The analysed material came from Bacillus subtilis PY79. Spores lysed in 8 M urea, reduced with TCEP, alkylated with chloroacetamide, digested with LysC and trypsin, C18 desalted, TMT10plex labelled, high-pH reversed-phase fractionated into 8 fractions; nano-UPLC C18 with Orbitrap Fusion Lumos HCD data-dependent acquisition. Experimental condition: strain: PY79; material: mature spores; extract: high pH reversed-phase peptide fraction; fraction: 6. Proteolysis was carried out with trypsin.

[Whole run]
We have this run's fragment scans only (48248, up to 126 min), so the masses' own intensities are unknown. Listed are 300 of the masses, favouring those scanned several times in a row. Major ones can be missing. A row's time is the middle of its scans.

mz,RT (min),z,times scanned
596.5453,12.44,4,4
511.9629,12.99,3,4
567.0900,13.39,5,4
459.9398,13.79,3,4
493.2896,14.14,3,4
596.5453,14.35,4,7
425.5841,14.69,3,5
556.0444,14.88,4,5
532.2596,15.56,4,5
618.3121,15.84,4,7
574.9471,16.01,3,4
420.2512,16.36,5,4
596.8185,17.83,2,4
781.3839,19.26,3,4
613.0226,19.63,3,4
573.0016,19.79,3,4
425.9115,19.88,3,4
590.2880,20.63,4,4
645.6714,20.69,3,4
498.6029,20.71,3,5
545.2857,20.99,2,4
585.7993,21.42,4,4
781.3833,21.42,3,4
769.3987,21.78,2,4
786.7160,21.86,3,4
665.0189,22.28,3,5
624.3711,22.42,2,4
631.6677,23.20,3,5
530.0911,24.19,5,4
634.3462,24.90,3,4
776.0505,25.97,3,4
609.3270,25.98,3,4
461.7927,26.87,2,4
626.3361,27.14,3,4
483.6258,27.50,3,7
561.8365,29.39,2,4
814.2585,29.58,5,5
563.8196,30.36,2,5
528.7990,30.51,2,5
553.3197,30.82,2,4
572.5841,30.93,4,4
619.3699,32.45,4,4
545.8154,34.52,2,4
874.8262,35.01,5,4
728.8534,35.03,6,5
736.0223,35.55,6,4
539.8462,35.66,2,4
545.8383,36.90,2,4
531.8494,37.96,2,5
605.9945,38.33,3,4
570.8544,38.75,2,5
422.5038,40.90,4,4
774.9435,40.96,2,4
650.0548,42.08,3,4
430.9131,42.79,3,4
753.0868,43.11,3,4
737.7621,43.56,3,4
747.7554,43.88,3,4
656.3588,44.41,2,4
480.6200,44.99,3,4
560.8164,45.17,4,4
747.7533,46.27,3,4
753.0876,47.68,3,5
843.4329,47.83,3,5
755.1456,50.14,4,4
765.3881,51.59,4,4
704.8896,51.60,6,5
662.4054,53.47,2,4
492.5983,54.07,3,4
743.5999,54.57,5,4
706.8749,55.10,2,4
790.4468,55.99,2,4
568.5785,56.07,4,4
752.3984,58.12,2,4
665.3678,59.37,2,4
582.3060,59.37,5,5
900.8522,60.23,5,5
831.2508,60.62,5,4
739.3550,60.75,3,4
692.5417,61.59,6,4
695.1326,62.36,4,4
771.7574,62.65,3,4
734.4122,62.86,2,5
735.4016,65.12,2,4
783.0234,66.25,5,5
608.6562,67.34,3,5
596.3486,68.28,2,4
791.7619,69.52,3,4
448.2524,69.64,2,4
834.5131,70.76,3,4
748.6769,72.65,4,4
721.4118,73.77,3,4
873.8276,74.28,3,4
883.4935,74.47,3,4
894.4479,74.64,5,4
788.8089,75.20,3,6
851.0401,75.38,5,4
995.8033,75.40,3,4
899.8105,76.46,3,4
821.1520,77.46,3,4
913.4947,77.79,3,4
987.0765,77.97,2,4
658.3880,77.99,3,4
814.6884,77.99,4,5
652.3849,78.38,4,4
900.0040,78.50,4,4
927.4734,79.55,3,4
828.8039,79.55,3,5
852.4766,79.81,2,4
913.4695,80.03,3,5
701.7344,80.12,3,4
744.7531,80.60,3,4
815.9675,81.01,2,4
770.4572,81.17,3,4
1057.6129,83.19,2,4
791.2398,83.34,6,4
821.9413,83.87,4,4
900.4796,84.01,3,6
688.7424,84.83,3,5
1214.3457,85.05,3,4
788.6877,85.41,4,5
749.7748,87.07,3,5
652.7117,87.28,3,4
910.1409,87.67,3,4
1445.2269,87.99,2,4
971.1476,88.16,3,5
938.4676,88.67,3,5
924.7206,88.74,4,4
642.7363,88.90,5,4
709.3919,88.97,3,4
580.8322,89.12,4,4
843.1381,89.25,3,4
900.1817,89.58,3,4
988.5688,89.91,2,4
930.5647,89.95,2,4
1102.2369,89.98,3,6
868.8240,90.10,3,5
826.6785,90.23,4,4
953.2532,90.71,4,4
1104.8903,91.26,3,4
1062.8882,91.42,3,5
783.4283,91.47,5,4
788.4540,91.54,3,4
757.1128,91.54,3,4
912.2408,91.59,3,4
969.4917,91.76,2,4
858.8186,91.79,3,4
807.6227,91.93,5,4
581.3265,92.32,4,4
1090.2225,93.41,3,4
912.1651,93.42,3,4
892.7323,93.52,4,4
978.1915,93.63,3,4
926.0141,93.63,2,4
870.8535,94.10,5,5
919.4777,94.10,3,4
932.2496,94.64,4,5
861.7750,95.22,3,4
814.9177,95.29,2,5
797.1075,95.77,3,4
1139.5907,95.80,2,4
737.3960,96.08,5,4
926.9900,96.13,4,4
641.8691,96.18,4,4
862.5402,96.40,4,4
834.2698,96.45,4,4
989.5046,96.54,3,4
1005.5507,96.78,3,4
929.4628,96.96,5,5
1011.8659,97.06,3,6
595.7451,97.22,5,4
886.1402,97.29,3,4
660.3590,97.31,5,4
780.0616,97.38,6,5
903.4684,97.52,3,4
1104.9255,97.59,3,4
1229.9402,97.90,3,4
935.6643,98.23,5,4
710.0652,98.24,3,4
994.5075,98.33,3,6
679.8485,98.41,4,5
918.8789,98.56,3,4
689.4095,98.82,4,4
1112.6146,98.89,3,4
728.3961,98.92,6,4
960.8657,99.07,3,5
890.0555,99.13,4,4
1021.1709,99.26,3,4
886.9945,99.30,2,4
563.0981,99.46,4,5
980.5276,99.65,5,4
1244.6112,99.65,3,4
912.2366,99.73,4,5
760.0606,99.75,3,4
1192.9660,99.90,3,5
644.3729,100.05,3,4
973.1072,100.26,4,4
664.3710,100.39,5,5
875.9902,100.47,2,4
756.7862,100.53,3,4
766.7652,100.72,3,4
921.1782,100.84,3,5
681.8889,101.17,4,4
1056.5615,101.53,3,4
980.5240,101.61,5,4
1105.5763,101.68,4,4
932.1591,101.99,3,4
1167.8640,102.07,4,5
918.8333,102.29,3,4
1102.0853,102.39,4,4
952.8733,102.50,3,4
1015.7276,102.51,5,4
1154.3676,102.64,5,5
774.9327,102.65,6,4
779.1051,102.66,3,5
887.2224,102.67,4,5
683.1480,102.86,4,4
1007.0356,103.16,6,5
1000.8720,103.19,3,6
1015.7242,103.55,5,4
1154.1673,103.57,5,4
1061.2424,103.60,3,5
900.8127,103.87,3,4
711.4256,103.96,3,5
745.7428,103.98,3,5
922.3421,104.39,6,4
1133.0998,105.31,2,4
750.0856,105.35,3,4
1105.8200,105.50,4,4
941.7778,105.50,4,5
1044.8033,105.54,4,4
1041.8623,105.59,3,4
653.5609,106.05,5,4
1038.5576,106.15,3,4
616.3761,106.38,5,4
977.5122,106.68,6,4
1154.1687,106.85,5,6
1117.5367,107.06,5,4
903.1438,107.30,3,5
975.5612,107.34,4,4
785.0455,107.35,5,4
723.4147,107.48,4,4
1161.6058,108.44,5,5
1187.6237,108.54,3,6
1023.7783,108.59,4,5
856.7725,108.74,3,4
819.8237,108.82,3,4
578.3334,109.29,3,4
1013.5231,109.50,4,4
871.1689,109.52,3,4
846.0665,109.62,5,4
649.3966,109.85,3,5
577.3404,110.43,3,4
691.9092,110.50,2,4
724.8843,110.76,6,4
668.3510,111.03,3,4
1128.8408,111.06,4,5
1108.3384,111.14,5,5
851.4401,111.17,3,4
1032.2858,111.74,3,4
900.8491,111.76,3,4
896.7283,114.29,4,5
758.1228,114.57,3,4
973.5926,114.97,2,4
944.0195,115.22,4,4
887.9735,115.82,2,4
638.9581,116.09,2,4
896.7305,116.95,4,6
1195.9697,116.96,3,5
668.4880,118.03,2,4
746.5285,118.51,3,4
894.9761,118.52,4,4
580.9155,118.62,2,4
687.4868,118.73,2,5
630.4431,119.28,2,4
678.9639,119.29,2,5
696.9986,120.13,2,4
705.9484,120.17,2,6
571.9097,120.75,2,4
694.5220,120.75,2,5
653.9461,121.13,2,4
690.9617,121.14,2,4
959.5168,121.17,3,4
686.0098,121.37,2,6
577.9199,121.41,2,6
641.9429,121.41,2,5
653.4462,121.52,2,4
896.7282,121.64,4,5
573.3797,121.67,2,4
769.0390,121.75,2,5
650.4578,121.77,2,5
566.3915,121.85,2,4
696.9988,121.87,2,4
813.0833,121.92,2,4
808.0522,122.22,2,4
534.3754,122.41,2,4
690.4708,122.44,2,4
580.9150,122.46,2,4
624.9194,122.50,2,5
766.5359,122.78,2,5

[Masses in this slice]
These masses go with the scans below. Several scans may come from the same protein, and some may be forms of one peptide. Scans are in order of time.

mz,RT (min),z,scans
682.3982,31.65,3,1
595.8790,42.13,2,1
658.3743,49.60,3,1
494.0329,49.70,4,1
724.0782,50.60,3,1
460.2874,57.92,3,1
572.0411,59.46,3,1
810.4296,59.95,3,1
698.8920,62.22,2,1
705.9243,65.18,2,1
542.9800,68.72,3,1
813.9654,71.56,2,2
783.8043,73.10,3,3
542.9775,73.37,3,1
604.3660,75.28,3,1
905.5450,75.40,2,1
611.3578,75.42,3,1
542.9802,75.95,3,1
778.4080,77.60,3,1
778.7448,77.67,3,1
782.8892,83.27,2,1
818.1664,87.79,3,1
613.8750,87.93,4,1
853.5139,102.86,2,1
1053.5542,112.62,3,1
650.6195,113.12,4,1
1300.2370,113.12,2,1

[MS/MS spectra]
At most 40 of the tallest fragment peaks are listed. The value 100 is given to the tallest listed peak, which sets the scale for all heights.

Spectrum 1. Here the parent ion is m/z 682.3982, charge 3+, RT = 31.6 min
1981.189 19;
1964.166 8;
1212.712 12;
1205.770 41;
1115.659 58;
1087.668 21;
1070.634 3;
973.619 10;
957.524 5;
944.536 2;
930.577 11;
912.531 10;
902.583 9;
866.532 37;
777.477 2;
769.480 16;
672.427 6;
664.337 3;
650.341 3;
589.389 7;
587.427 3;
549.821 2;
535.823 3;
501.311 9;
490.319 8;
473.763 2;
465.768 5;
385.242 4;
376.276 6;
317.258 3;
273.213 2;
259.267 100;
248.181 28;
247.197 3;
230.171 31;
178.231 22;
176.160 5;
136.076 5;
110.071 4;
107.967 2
Marked peaks: 230.171 intact tag, 273.213 a1, 376.276 y1, 465.768 y6 2+, 490.319 y2, 501.311 b6 2+, 549.821 b7-NH3 2+, 589.389 y3, 672.427 y4-CH4SO, 769.480 y5-CH4SO, 866.532 y6-CH4SO, 902.583 a5, 930.577 b5, 1087.668 a7, 1115.659 b7, 1212.712 b8
Proposed peptides:
  [TMT6plex]-ASK[TMT6plex]GQANPPM[Oxidation]VNK[TMT6plex] (99%)

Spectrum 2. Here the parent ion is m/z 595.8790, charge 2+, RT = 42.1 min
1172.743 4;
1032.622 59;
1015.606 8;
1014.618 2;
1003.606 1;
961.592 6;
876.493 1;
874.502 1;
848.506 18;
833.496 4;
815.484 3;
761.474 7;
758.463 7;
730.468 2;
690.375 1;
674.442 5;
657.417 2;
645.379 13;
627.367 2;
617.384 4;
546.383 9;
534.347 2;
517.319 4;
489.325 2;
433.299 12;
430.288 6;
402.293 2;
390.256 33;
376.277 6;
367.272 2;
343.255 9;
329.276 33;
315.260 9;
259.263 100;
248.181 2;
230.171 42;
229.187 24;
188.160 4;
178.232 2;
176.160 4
Marked peaks: 230.171 intact tag, 315.260 a1, 343.255 b1, 376.277 y1, 402.293 a2, 430.288 b2, 433.299 y2, 489.325 a3, 517.319 b3, 546.383 y3, 617.384 a4, 627.367 b4-H2O, 645.379 b4, 657.417 y4-NH3, 674.442 y4, 730.468 a5, 758.463 b5, 761.474 y5, 815.484 b6, 848.506 y6
Proposed peptides:
  [TMT6plex]-LSSQLGK[TMT6plex] (99%)

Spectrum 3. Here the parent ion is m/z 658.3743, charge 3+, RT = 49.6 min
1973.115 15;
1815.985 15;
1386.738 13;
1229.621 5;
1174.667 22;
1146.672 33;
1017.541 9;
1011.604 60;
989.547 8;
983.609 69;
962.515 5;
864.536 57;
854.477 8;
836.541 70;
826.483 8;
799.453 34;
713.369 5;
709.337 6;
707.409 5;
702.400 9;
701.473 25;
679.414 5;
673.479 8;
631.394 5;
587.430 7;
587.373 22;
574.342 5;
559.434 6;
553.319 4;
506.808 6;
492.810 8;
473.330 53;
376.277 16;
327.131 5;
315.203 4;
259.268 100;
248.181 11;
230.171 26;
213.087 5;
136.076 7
Marked peaks: 136.076 Y immonium, 213.087 internal-PD, 230.171 intact tag, 327.131 internal-PDN, 376.277 y1, 473.330 y2, 559.434 a1, 587.373 y3, 587.430 b1, 673.479 a2, 701.473 b2, 702.400 y4, 799.453 y5, 836.541 a3, 864.536 b3, 962.515 y6, 983.609 a4, 1011.604 b4, 1146.672 a5, 1174.667 b5, 1386.738 b7, 1973.115 precursor
Proposed peptides:
  [TMT6plex]-K[TMT6plex]NYFYPDNPK[TMT6plex] (99%)

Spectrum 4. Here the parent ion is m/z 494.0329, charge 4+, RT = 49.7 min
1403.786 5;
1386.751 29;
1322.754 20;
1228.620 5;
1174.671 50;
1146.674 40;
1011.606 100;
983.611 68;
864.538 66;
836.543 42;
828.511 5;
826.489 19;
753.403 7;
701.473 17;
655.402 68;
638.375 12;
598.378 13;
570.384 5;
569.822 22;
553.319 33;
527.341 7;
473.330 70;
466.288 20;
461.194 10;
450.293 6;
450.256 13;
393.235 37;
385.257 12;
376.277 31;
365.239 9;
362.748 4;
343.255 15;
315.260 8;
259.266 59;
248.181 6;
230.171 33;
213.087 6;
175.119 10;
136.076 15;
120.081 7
The same neutral mass as scan 3, at another charge and at about the same time. The peaks in common include that scan's b2, b3, b4, b5, b7, y1 and y2.
Marked peaks: 120.081 F immonium, 136.076 Y immonium, 213.087 internal-PD, 230.171 intact tag, 376.277 y1, 473.330 y2, 701.473 b2, 836.543 a3, 864.538 b3, 983.611 a4, 1011.606 b4, 1146.674 a5, 1174.671 b5, 1386.751 b7
Proposed peptides:
  [TMT6plex]-K[TMT6plex]NYFYPDNPK[TMT6plex] (99%)
Probable second peptide in the scan: [TMT6plex]-LPSALDNRPLR, charge 3, m/z 494.30; its peaks: 175.119 y1, 385.257 y3, 527.341 b3, 598.378 b4, 655.402 y5, 826.489 b6

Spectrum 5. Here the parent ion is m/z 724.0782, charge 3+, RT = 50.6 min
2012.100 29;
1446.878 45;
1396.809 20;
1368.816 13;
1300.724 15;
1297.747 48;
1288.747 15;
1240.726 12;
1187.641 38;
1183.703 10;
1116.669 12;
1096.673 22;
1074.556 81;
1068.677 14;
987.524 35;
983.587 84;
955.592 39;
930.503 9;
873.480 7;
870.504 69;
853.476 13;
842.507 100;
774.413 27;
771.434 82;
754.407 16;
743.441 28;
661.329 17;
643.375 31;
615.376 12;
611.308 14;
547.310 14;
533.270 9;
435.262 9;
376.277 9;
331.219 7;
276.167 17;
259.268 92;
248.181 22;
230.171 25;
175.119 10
Marked peaks: 175.119 y1, 230.171 intact tag, 276.167 y2, 533.270 y4, 615.376 a3, 643.375 b3, 661.329 y5, 743.441 a4, 754.407 b4-NH3, 771.434 b4, 774.413 y6, 842.507 a5, 853.476 b5-NH3, 870.504 b5, 873.480 y7, 930.503 y8, 955.592 a6, 983.587 b6, 987.524 y9, 1068.677 a7, 1074.556 y10, 1096.673 b7, 1183.703 b8, 1187.641 y11, 1240.726 b9, 1297.747 b10, 1300.724 y12, 1368.816 a11, 1396.809 b11
Proposed peptides:
  [TMT6plex]-RQEQVLLSGGVIQQETR (99%)

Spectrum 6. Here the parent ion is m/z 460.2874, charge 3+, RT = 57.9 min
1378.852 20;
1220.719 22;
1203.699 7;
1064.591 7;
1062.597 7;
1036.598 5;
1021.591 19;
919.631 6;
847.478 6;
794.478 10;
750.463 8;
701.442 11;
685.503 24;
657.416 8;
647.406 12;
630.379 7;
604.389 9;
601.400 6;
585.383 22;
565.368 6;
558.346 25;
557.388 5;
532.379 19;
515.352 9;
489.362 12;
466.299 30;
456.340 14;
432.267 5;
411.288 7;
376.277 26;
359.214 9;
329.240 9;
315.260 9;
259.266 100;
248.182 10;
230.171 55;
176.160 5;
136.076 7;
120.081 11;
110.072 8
Marked peaks: 120.081 F immonium, 230.171 intact tag, 315.260 a1, 376.277 y1, 456.340 b2, 515.352 y2-NH3, 532.379 y2, 557.388 a3, 585.383 b3, 630.379 y3-NH3, 647.406 y3, 794.478 y4, 847.478 b5, 1036.598 y6, 1378.852 precursor
Proposed peptides:
  [TMT6plex]-LLEFN[Deamidated]RK[TMT6plex] (99%)

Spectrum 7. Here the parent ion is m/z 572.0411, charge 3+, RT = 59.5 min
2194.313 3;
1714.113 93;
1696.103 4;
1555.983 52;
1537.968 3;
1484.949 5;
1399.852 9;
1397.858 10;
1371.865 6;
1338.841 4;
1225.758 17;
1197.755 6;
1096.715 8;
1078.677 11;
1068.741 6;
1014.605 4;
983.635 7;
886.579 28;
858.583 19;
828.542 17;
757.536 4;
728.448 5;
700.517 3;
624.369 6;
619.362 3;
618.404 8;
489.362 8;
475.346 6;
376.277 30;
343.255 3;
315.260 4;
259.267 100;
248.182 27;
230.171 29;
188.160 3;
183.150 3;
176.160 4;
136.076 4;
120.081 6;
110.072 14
Marked peaks: 230.171 intact tag, 315.260 a1, 343.255 b1, 376.277 y1, 489.362 y2, 618.404 y3, 700.517 b2, 757.536 b3, 828.542 y5, 858.583 a4, 886.579 b4, 983.635 b5, 1014.605 y7, 1096.715 b6, 1225.758 b7, 1338.841 b8, 1371.865 y8, 1714.113 precursor
Proposed peptides:
  [TMT6plex]-LK[TMT6plex]GEPLELK[TMT6plex] (99%)

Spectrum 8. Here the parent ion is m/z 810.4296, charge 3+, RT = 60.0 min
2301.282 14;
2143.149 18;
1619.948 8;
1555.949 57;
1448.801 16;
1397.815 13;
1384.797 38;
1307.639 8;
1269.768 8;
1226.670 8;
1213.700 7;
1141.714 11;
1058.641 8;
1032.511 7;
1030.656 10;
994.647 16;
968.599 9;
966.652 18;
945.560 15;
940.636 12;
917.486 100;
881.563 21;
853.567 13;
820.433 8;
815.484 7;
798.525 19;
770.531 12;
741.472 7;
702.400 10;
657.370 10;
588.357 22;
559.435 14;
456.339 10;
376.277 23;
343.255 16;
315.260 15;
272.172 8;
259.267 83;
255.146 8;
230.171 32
Marked peaks: 230.171 intact tag, 255.146 y2-NH3, 272.172 y2, 559.435 a1, 657.370 y6, 798.525 b3-CH4SO, 820.433 y7, 917.486 y8, 945.560 b4-CH4SO, 1032.511 y9, 1058.641 b5-CH4SO, 1307.639 y11, 1448.801 b8-CH4SO
Proposed peptides:
  [TMT6plex]-K[TMT6plex]M[Oxidation]QM[Oxidation]IFQDPYASLNPR (90%)

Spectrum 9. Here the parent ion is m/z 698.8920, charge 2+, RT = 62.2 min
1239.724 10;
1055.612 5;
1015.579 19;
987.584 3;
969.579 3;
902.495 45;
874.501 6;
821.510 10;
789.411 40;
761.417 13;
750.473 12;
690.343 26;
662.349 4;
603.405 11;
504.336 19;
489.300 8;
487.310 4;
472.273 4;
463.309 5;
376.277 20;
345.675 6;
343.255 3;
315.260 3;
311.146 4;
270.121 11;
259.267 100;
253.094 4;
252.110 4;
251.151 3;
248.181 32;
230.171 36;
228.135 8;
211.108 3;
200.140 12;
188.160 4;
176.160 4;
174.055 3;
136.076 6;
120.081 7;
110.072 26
Marked peaks: 120.081 F immonium, 200.140 a2, 211.108 b2-NH3, 228.135 b2, 230.171 intact tag, 376.277 y1, 487.310 y2-NH3, 504.336 y2, 603.405 y3, 750.473 y4, 821.510 y5, 1055.612 y7
Proposed peptides:
  NLNSFAFVQK[TMT6plex] (99%)

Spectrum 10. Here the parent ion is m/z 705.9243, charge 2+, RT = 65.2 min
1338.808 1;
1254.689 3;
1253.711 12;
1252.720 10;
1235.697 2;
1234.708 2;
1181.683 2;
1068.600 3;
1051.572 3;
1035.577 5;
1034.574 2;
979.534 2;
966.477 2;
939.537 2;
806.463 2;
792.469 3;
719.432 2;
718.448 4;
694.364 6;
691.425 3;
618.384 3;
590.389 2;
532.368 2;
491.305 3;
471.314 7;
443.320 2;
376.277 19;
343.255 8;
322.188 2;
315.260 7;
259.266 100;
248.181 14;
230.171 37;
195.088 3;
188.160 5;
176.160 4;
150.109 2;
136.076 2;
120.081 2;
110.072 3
Marked peaks: 120.081 F immonium, 230.171 intact tag, 315.260 a1, 343.255 b1, 376.277 y1, 443.320 a2, 471.314 b2, 491.305 y2, 590.389 a3, 618.384 b3, 691.425 y4, 719.432 b4, 792.469 y5, 806.463 b5, 939.537 y6, 1034.574 b7, 1035.577 b7 iso1
Proposed peptides:
  [TMT6plex]-LQFTSLDK[TMT6plex] selected as M+1 (99%)

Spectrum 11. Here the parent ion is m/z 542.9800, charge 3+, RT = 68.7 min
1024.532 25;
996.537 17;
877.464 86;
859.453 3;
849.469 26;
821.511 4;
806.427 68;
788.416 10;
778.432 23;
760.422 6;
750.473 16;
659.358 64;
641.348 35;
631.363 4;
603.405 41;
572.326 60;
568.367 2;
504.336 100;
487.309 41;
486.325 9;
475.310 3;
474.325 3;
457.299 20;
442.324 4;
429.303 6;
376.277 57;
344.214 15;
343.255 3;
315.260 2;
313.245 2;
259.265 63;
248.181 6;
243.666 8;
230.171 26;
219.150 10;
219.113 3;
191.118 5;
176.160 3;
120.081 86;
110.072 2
Compared with scan 9, the neutral mass is about 230.15 Da heavier. The peaks in common include that scan's y1, y2, y3, y4 and y5.
Marked peaks: 120.081 F immonium, 191.118 internal-FA-CO, 219.113 internal-FA, 230.171 intact tag, 344.214 b1, 376.277 y1, 429.303 a2, 457.299 b2, 486.325 y2-H2O, 487.309 y2-NH3, 504.336 y2, 572.326 b3, 603.405 y3, 631.363 a4, 641.348 b4-H2O, 659.358 b4, 750.473 y4, 778.432 a5, 788.416 b5-H2O, 806.427 b5, 821.511 y5, 849.469 a6, 859.453 b6-H2O, 877.464 b6, 996.537 a7, 1024.532 b7
Proposed peptides:
  [TMT6plex]-NLN[Deamidated]SFAFVQK[TMT6plex] (99%)

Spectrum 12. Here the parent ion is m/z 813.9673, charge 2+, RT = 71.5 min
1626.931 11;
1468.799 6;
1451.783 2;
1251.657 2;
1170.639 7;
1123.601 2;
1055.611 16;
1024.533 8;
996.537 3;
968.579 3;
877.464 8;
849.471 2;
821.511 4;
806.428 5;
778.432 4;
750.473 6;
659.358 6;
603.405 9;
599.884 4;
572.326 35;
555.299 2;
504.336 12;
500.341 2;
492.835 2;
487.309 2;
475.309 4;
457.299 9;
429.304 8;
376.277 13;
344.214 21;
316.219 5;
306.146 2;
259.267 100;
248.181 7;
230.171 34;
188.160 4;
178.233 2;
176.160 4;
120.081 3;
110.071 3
Same neutral mass as scan 11, in a different charge state, but 3 min later. The peaks in common include scan 11's b5, b6, b7, y1, y2, y3, y4 and y5.
Marked peaks: 120.081 F immonium, 230.171 intact tag, 306.146 internal-SFA, 316.219 a1, 344.214 b1, 376.277 y1, 429.304 a2, 457.299 b2, 487.309 y2-NH3, 504.336 y2, 555.299 b3-NH3, 572.326 b3, 603.405 y3, 659.358 b4, 750.473 y4, 778.432 a5, 806.428 b5, 821.511 y5, 849.471 a6, 877.464 b6, 968.579 y6, 996.537 a7, 1024.533 b7, 1055.611 y7, 1123.601 b8, 1170.639 y8, 1251.657 b9, 1626.931 precursor
Proposed peptides:
  [TMT6plex]-NLN[Deamidated]SFAFVQK[TMT6plex] (99%)

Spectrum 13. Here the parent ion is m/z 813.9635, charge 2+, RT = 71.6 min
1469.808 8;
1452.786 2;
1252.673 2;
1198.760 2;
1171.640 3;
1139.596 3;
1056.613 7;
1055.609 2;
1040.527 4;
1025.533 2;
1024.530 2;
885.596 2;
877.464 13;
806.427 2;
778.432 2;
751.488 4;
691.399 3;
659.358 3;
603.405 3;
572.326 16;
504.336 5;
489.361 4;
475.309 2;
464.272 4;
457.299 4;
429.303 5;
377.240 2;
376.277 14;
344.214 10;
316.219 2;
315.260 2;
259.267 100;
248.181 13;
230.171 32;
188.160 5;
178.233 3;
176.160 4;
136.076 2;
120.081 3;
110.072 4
The same neutral mass as scan 11, in a different charge state, but 3 min later. Recurring here: that scan's b3, b4, b5, b6, b7, y1, y2 and y3.
Marked peaks: 120.081 F immonium, 230.171 intact tag, 316.219 a1, 344.214 b1, 376.277 y1, 429.303 a2, 457.299 b2, 504.336 y2, 572.326 b3, 603.405 y3, 659.358 b4, 778.432 a5, 806.427 b5, 877.464 b6, 1024.530 b7, 1025.533 b7 iso1, 1055.609 y7
Proposed peptides:
  [TMT6plex]-NLN[Deamidated]SFAFVQK[TMT6plex] (99%)

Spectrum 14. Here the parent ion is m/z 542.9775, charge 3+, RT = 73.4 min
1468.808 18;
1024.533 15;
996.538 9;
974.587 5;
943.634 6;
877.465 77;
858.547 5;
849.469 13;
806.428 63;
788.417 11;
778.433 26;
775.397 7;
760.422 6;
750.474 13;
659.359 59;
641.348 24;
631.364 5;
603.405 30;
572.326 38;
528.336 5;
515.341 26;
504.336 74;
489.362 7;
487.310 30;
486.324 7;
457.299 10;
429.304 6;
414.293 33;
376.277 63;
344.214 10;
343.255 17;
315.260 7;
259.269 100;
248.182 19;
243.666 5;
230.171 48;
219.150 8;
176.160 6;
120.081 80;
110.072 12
Same neutral mass as scan 13, in a different charge state, but 2 min later. The peaks in common include that scan's b3, b4, b5, b6, b7, y1, y2 and y3.
Marked peaks: 120.081 F immonium, 230.171 intact tag, 344.214 b1, 376.277 y1, 429.304 a2, 457.299 b2, 486.324 y2-H2O, 487.310 y2-NH3, 504.336 y2, 572.326 b3, 603.405 y3, 631.364 a4, 641.348 b4-H2O, 659.359 b4, 750.474 y4, 778.433 a5, 788.417 b5-H2O, 806.428 b5, 849.469 a6, 877.465 b6, 996.538 a7, 1024.533 b7
Proposed peptides:
  [TMT6plex]-NLN[Deamidated]SFAFVQK[TMT6plex] (99%)

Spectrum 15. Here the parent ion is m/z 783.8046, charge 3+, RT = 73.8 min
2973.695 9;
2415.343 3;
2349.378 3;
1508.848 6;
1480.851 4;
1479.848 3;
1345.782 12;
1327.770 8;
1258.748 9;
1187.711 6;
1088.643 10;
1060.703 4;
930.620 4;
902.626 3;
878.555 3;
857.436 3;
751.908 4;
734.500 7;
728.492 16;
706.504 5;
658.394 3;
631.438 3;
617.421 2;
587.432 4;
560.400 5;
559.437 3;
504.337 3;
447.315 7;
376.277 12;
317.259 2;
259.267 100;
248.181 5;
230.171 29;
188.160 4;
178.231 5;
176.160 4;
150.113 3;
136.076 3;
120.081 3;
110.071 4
Marked peaks: 136.076 Y immonium, 230.171 intact tag, 376.277 y1, 447.315 y2, 560.400 y3, 631.438 y4, 728.492 y5, 1088.643 b6, 1187.711 b7, 1258.748 b8, 1327.770 b9-H2O, 1345.782 b9, 1480.851 a10, 1508.848 b10
Proposed peptides:
  [TMT6plex]-VTDK[TMT6plex]GEVASYIPALAK[TMT6plex] (99%)

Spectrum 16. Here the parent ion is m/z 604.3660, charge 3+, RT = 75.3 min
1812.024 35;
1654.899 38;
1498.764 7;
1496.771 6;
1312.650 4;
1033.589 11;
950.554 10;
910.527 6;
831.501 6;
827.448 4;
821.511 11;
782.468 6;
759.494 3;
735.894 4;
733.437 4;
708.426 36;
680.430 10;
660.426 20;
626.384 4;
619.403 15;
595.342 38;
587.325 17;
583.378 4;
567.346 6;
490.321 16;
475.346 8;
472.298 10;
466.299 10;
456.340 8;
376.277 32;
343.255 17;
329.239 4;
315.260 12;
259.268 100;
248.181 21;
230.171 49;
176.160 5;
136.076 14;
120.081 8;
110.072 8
Marked peaks: 110.072 H immonium, 230.171 intact tag, 329.239 b1, 376.277 y1, 466.299 b2, 490.321 y2, 567.346 a3, 595.342 b3, 660.426 y4, 680.430 a4, 708.426 b4, 759.494 y5, 821.511 b5, 950.554 b6, 1033.589 b7-H2O
Proposed peptides:
  [TMT6plex]-VHELLETVGLNK[TMT6plex] selected as M+1 (99%)

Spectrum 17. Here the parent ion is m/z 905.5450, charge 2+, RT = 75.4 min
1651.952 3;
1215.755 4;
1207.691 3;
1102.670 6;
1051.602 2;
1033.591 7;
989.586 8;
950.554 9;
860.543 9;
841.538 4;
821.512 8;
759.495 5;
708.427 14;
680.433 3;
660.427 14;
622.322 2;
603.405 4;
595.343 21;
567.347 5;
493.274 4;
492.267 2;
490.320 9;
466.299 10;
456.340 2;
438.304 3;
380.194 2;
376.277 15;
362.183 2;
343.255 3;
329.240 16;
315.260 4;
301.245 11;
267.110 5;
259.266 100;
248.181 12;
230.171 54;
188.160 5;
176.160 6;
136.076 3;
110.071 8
Marked peaks: 110.071 H immonium, 230.171 intact tag, 267.110 internal-HE, 301.245 a1, 329.240 b1, 362.183 internal-HEL-H2O, 376.277 y1, 380.194 internal-HEL, 438.304 a2, 466.299 b2, 490.320 y2, 567.347 a3, 595.343 b3, 603.405 y3, 660.427 y4, 680.433 a4, 708.427 b4, 759.495 y5, 821.512 b5, 860.543 y6, 950.554 b6, 989.586 y7, 1033.591 b7-H2O, 1051.602 b7, 1102.670 y8, 1207.691 b9, 1215.755 y9
Proposed peptides:
  [TMT6plex]-VHELLETVGLNK[TMT6plex] (99%)

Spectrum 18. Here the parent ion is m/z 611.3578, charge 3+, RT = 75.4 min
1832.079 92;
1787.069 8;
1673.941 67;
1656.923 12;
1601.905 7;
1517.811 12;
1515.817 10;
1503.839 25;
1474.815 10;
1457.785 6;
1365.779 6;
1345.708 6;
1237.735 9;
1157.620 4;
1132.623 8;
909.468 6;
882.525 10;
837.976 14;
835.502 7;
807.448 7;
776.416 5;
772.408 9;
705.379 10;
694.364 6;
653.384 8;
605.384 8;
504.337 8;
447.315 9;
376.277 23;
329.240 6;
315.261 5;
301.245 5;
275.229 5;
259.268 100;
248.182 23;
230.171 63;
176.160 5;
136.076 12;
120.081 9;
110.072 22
Marked peaks: none
Proposed peptides: unknown

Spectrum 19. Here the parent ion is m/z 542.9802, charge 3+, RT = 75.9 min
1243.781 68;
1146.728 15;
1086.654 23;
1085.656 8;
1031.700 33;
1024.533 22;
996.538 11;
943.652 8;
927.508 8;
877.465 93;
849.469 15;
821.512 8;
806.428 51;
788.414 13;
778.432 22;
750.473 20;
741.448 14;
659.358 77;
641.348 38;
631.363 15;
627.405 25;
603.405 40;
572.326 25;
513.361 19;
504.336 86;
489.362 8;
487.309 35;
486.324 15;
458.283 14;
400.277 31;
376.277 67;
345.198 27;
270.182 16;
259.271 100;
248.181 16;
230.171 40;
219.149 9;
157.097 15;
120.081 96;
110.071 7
Same precursor as scan 11, but 7 min later. A modification may sit on another residue here, which would move the fragments between the two sites. Recurring here: scan 11's b5, b6, b7, y1, y2, y3, y4 and y5.
Marked peaks: 120.081 F immonium, 230.171 intact tag, 345.198 b1, 376.277 y1, 458.283 b2, 486.324 y2-H2O, 487.309 y2-NH3, 504.336 y2, 572.326 b3, 603.405 y3, 631.363 a4, 641.348 b4-H2O, 659.358 b4, 750.473 y4, 778.432 a5, 788.414 b5-H2O, 806.428 b5, 821.512 y5, 849.469 a6, 877.465 b6, 996.538 a7, 1024.533 b7
Proposed peptides:
  [TMT6plex]-N[Deamidated]LNSFAFVQK[TMT6plex] (99%)

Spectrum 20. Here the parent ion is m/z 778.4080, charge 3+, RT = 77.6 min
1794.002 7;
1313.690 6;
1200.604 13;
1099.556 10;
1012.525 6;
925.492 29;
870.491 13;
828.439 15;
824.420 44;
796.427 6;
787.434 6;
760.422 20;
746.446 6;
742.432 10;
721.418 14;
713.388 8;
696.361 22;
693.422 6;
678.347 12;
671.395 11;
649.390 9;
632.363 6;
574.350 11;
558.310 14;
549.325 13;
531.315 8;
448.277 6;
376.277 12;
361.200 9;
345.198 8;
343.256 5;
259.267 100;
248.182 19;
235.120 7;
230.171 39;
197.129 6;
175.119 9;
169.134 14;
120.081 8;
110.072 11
Marked peaks: 120.081 F immonium, 175.119 y1, 230.171 intact tag, 361.200 y2, 448.277 b2, 531.315 b3-H2O, 549.325 b3, 632.363 b4-CH4SO, 678.347 b4-H2O, 696.361 b4, 760.422 b5-CH4SO, 796.427 a5, 824.420 b5, 828.439 y7, 925.492 y8, 1012.525 y9, 1099.556 y10, 1200.604 y11, 1313.690 y12
Proposed peptides:
  [TMT6plex]-AFTM[Oxidation]QPVLTSSPPIGAEWR (99%)

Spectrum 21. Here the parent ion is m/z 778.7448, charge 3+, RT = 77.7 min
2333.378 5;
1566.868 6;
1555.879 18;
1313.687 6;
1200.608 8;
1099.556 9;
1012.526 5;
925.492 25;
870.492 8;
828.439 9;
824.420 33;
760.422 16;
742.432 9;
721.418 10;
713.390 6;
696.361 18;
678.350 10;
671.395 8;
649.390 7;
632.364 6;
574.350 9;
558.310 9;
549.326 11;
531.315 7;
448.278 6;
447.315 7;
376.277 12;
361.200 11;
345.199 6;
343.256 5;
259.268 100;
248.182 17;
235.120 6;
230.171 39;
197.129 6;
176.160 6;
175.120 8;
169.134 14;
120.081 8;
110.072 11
Marked peaks: 120.081 F immonium, 175.120 y1, 230.171 intact tag, 361.200 y2, 448.278 b2, 531.315 b3-H2O, 549.326 b3, 632.364 b4-CH4SO, 678.350 b4-H2O, 696.361 b4, 760.422 b5-CH4SO, 824.420 b5, 828.439 y7, 925.492 y8, 1012.526 y9, 1099.556 y10, 1200.608 y11, 1313.687 y12
Proposed peptides:
  [TMT6plex]-AFTM[Oxidation]QPVLTSSPPIGAEWR selected as M+1 (99%)

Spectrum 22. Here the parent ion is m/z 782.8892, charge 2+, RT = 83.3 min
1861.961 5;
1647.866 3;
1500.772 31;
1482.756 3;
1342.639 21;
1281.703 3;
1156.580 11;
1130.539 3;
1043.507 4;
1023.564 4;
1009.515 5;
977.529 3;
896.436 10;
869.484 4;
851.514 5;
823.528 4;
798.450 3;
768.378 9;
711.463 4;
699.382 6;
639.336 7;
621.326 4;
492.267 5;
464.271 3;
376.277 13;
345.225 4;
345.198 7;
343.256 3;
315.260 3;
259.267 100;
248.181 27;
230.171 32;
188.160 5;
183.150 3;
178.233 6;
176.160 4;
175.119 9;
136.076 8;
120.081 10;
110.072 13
Marked peaks: 120.081 F immonium, 175.119 y1, 230.171 intact tag, 345.198 b1, 464.271 a2, 492.267 b2, 621.326 b3-H2O, 639.336 b3, 768.378 b4, 896.436 b5, 1009.515 y8-CH4SO, 1043.507 b6, 1130.539 b7, 1156.580 y9-CH4SO
Proposed peptides:
  [TMT6plex]-DFFEQFSM[Oxidation]IR (99%)

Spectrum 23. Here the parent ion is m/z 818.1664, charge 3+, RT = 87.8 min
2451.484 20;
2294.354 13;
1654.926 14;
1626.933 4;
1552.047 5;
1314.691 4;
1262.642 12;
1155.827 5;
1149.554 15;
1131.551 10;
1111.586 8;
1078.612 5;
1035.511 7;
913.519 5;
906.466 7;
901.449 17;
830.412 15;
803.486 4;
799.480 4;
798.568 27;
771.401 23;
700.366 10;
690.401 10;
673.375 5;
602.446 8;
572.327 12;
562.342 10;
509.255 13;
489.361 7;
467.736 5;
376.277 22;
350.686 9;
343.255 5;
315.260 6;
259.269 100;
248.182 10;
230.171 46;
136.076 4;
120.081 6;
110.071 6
Marked peaks: 230.171 intact tag, 315.260 a1, 343.255 b1, 376.277 y1, 489.361 y2, 572.327 b3, 602.446 y3, 798.568 y5, 830.412 b5, 901.449 b6, 1111.586 b8, 1155.827 y6, 1552.047 y9, 1626.933 a10, 1654.926 b10
Proposed peptides:
  [TMT6plex]-INDEEAPLWK[TMT6plex]PVLIK[TMT6plex] (99%)
Probable second peptide in the scan: [TMT6plex]-AHFDAYTNLIFQIQGEK[TMT6plex], charge 3, m/z 818.45; its peaks: 562.342 y3, 690.401 y4, 700.366 b4, 771.401 b5, 803.486 y5, 1035.511 b7, 1078.612 y7, 1149.554 b8, 1262.642 b9

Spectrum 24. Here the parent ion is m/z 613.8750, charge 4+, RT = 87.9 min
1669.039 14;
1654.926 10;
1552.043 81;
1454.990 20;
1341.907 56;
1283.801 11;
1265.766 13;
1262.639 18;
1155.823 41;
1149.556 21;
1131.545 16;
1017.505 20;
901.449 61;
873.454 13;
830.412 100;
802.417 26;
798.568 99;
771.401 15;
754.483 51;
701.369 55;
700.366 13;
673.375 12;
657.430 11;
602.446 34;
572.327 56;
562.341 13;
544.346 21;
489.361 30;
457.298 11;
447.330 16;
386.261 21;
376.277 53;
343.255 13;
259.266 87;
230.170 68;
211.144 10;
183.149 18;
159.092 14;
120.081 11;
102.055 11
Same neutral mass as scan 23, in a different charge state and at about the same time. Recurring here: that scan's b6, b10, y1, y2, y3, y5, y6 and y9.
Marked peaks: 102.055 E immonium, 159.092 W immonium, 183.149 internal-PL-CO, 211.144 internal-PL, 230.170 intact tag, 343.255 b1, 376.277 y1, 457.298 b2, 489.361 y2, 544.346 internal-WK[TMT6plex], 572.327 b3, 602.446 y3, 657.430 internal-LWK[TMT6plex], 673.375 a4, 701.369 b4, 754.483 internal-PLWK[TMT6plex], 798.568 y5, 802.417 a5, 830.412 b5, 873.454 a6, 901.449 b6, 1155.823 y6, 1341.907 y7, 1454.990 y8, 1552.043 y9, 1654.926 b10
Proposed peptides:
  [TMT6plex]-INDEEAPLWK[TMT6plex]PVLIK[TMT6plex] (99%)

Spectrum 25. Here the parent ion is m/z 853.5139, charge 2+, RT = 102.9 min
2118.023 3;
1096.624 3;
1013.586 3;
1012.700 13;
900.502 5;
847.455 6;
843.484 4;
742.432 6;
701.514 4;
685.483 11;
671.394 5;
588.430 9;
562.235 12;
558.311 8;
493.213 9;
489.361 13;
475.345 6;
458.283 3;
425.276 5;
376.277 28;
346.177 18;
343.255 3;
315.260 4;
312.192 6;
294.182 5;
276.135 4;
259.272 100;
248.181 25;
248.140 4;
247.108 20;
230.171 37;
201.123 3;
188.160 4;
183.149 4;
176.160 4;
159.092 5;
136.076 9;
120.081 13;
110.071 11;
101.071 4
Marked peaks: none
Proposed peptides: none found

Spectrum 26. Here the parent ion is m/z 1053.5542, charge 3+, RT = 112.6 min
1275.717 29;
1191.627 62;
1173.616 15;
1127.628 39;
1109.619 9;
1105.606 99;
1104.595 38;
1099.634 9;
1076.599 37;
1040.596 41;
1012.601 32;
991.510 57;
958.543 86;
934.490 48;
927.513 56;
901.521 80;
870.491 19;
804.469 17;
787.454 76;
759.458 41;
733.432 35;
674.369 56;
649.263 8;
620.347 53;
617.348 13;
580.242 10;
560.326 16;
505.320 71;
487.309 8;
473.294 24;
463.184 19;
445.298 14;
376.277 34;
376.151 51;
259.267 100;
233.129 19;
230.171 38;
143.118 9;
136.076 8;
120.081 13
Marked peaks: 120.081 F immonium, 136.076 Y immonium, 230.171 intact tag, 376.151 internal-PYD, 376.277 y1, 445.298 a3, 463.184 internal-SPYD, 473.294 b3, 487.309 y2-H2O, 505.320 y2, 560.326 b4, 580.242 internal-PYDFG, 617.348 b5, 620.347 y3, 674.369 b6, 733.432 y4, 759.458 a7, 787.454 b7, 804.469 y5, 870.491 b8-CH4SO, 901.521 y6, 927.513 b9-CH4SO, 934.490 b8, 958.543 y7, 991.510 b9, 1040.596 b10-CH4SO, 1076.599 a10, 1104.595 b10, 1105.606 y8, 1127.628 b11-CH4SO, 1173.616 b11-H2O, 1191.627 b11, 1275.717 y10
Proposed peptides:
  [TMT6plex]-SGVSGGIM[Oxidation]GISPYDFGIGIFGPALDEK[TMT6plex] (99%)

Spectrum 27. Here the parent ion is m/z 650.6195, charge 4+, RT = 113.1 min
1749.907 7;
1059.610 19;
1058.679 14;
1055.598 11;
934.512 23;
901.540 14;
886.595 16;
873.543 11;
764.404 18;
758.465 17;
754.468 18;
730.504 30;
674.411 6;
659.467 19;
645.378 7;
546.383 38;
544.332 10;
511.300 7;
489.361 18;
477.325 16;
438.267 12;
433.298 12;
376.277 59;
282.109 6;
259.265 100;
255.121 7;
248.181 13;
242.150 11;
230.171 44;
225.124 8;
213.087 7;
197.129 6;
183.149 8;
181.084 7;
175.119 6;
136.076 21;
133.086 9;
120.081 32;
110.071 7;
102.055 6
Marked peaks: 102.055 E immonium, 136.076 Y immonium, 230.171 intact tag, 376.277 y1, 477.325 y2, 544.332 y8-H2O 2+, 764.404 b4, 886.595 y6-NH3, 934.512 b6
Proposed peptides:
  [TMT6plex]-YIEELGLPAYDAMVLTLTK[TMT6plex] selected as M+1 (60%)

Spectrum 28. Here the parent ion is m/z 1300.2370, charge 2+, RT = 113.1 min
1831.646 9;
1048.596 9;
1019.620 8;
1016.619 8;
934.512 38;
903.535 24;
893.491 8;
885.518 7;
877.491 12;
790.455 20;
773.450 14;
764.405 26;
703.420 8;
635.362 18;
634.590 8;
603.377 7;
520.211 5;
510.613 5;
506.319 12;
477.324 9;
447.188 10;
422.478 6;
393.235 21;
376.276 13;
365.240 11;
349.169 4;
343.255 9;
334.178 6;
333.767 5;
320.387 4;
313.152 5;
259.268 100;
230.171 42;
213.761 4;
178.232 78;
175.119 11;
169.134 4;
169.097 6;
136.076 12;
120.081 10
Marked peaks: 136.076 Y immonium, 230.171 intact tag, 365.240 a1, 376.276 y1, 393.235 b1, 447.188 internal-PAYD, 477.324 y2, 506.319 b2, 635.362 b3, 764.405 b4, 877.491 b5, 934.512 b6
Proposed peptides:
  [TMT6plex]-YIEELGLPAYDAMVLTLTK[TMT6plex] selected as M+1 (90%)

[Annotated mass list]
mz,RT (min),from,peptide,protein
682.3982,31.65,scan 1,[TMT6plex]-ASK[TMT6plex]GQANPPM[Oxidation]VNK[TMT6plex],gatB
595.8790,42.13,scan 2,[TMT6plex]-LSSQLGK[TMT6plex],pxpC
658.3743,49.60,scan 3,[TMT6plex]-K[TMT6plex]NYFYPDNPK[TMT6plex],gatB
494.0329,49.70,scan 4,[TMT6plex]-K[TMT6plex]NYFYPDNPK[TMT6plex],gatB
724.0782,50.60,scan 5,[TMT6plex]-RQEQVLLSGGVIQQETR,a variant or close relative of gatB
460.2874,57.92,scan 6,[TMT6plex]-LLEFN[Deamidated]RK[TMT6plex],oppF
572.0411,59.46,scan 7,[TMT6plex]-LK[TMT6plex]GEPLELK[TMT6plex],pxpC
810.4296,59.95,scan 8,[TMT6plex]-K[TMT6plex]M[Oxidation]QM[Oxidation]IFQDPYASLNPR,oppF
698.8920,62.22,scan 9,NLNSFAFVQK[TMT6plex],gatB
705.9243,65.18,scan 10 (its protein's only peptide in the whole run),[TMT6plex]-LQFTSLDK[TMT6plex] selected as M+1,ligd (rests on one peptide)
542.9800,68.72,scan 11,[TMT6plex]-NLN[Deamidated]SFAFVQK[TMT6plex],gatB
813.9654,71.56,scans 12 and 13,[TMT6plex]-NLN[Deamidated]SFAFVQK[TMT6plex],gatB
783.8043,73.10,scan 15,[TMT6plex]-VTDK[TMT6plex]GEVASYIPALAK[TMT6plex],glsA2
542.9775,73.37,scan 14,[TMT6plex]-NLN[Deamidated]SFAFVQK[TMT6plex],gatB
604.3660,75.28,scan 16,[TMT6plex]-VHELLETVGLNK[TMT6plex] selected as M+1,oppF
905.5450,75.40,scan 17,[TMT6plex]-VHELLETVGLNK[TMT6plex],oppF
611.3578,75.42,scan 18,unknown,-
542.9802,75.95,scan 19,[TMT6plex]-N[Deamidated]LNSFAFVQK[TMT6plex],gatB
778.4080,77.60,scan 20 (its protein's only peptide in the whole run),[TMT6plex]-AFTM[Oxidation]QPVLTSSPPIGAEWR,ligd (rests on one peptide)
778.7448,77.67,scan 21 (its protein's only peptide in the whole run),[TMT6plex]-AFTM[Oxidation]QPVLTSSPPIGAEWR selected as M+1,ligd (rests on one peptide)
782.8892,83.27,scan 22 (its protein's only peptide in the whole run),[TMT6plex]-DFFEQFSM[Oxidation]IR,yjcK (rests on one peptide)
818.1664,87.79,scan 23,[TMT6plex]-INDEEAPLWK[TMT6plex]PVLIK[TMT6plex],pxpC
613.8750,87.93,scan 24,[TMT6plex]-INDEEAPLWK[TMT6plex]PVLIK[TMT6plex],pxpC
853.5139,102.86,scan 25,unknown,-
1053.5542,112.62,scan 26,[TMT6plex]-SGVSGGIM[Oxidation]GISPYDFGIGIFGPALDEK[TMT6plex],glsA2
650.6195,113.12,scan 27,[TMT6plex]-YIEELGLPAYDAMVLTLTK[TMT6plex] selected as M+1 (uncertain),"a variant or close relative of gatB, if the peptide is right"
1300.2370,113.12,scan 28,[TMT6plex]-YIEELGLPAYDAMVLTLTK[TMT6plex] selected as M+1,a variant or close relative of gatB

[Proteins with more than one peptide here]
- Scans 1, 3, 4, 5, 9, 11, 12, 13, 14, 19 and 28: 5 peptides of Aspartyl/glutamyl-tRNA(Asn/Gln) amidotransferase subunit B (gatB, O30509) or of its close relatives. Scan 27 may belong here too.
- Scans 2, 7, 23 and 24: 3 peptides of 5-oxoprolinase subunit C (pxpC, Q7WY77). These scans cover residues 82-96, 167-173 and 234-242 of its 335 residues.
- Scans 6, 8, 16 and 17: 3 peptides of Oligopeptide transport ATP-binding protein OppF (oppF, P24137). These scans cover residues 82-103 and 130-141 of its 305 residues.
- Scans 10, 20 and 21: 2 peptides of Bifunctional non-homologous end joining protein LigD (ligd, O34398). These scans cover residues 2-20 and 324-331 of its 611 residues.
- Scans 15 and 26: 2 peptides of Glutaminase 2 (glsA2, O07637). These scans cover residues 19-34 and 261-287 of its 309 residues.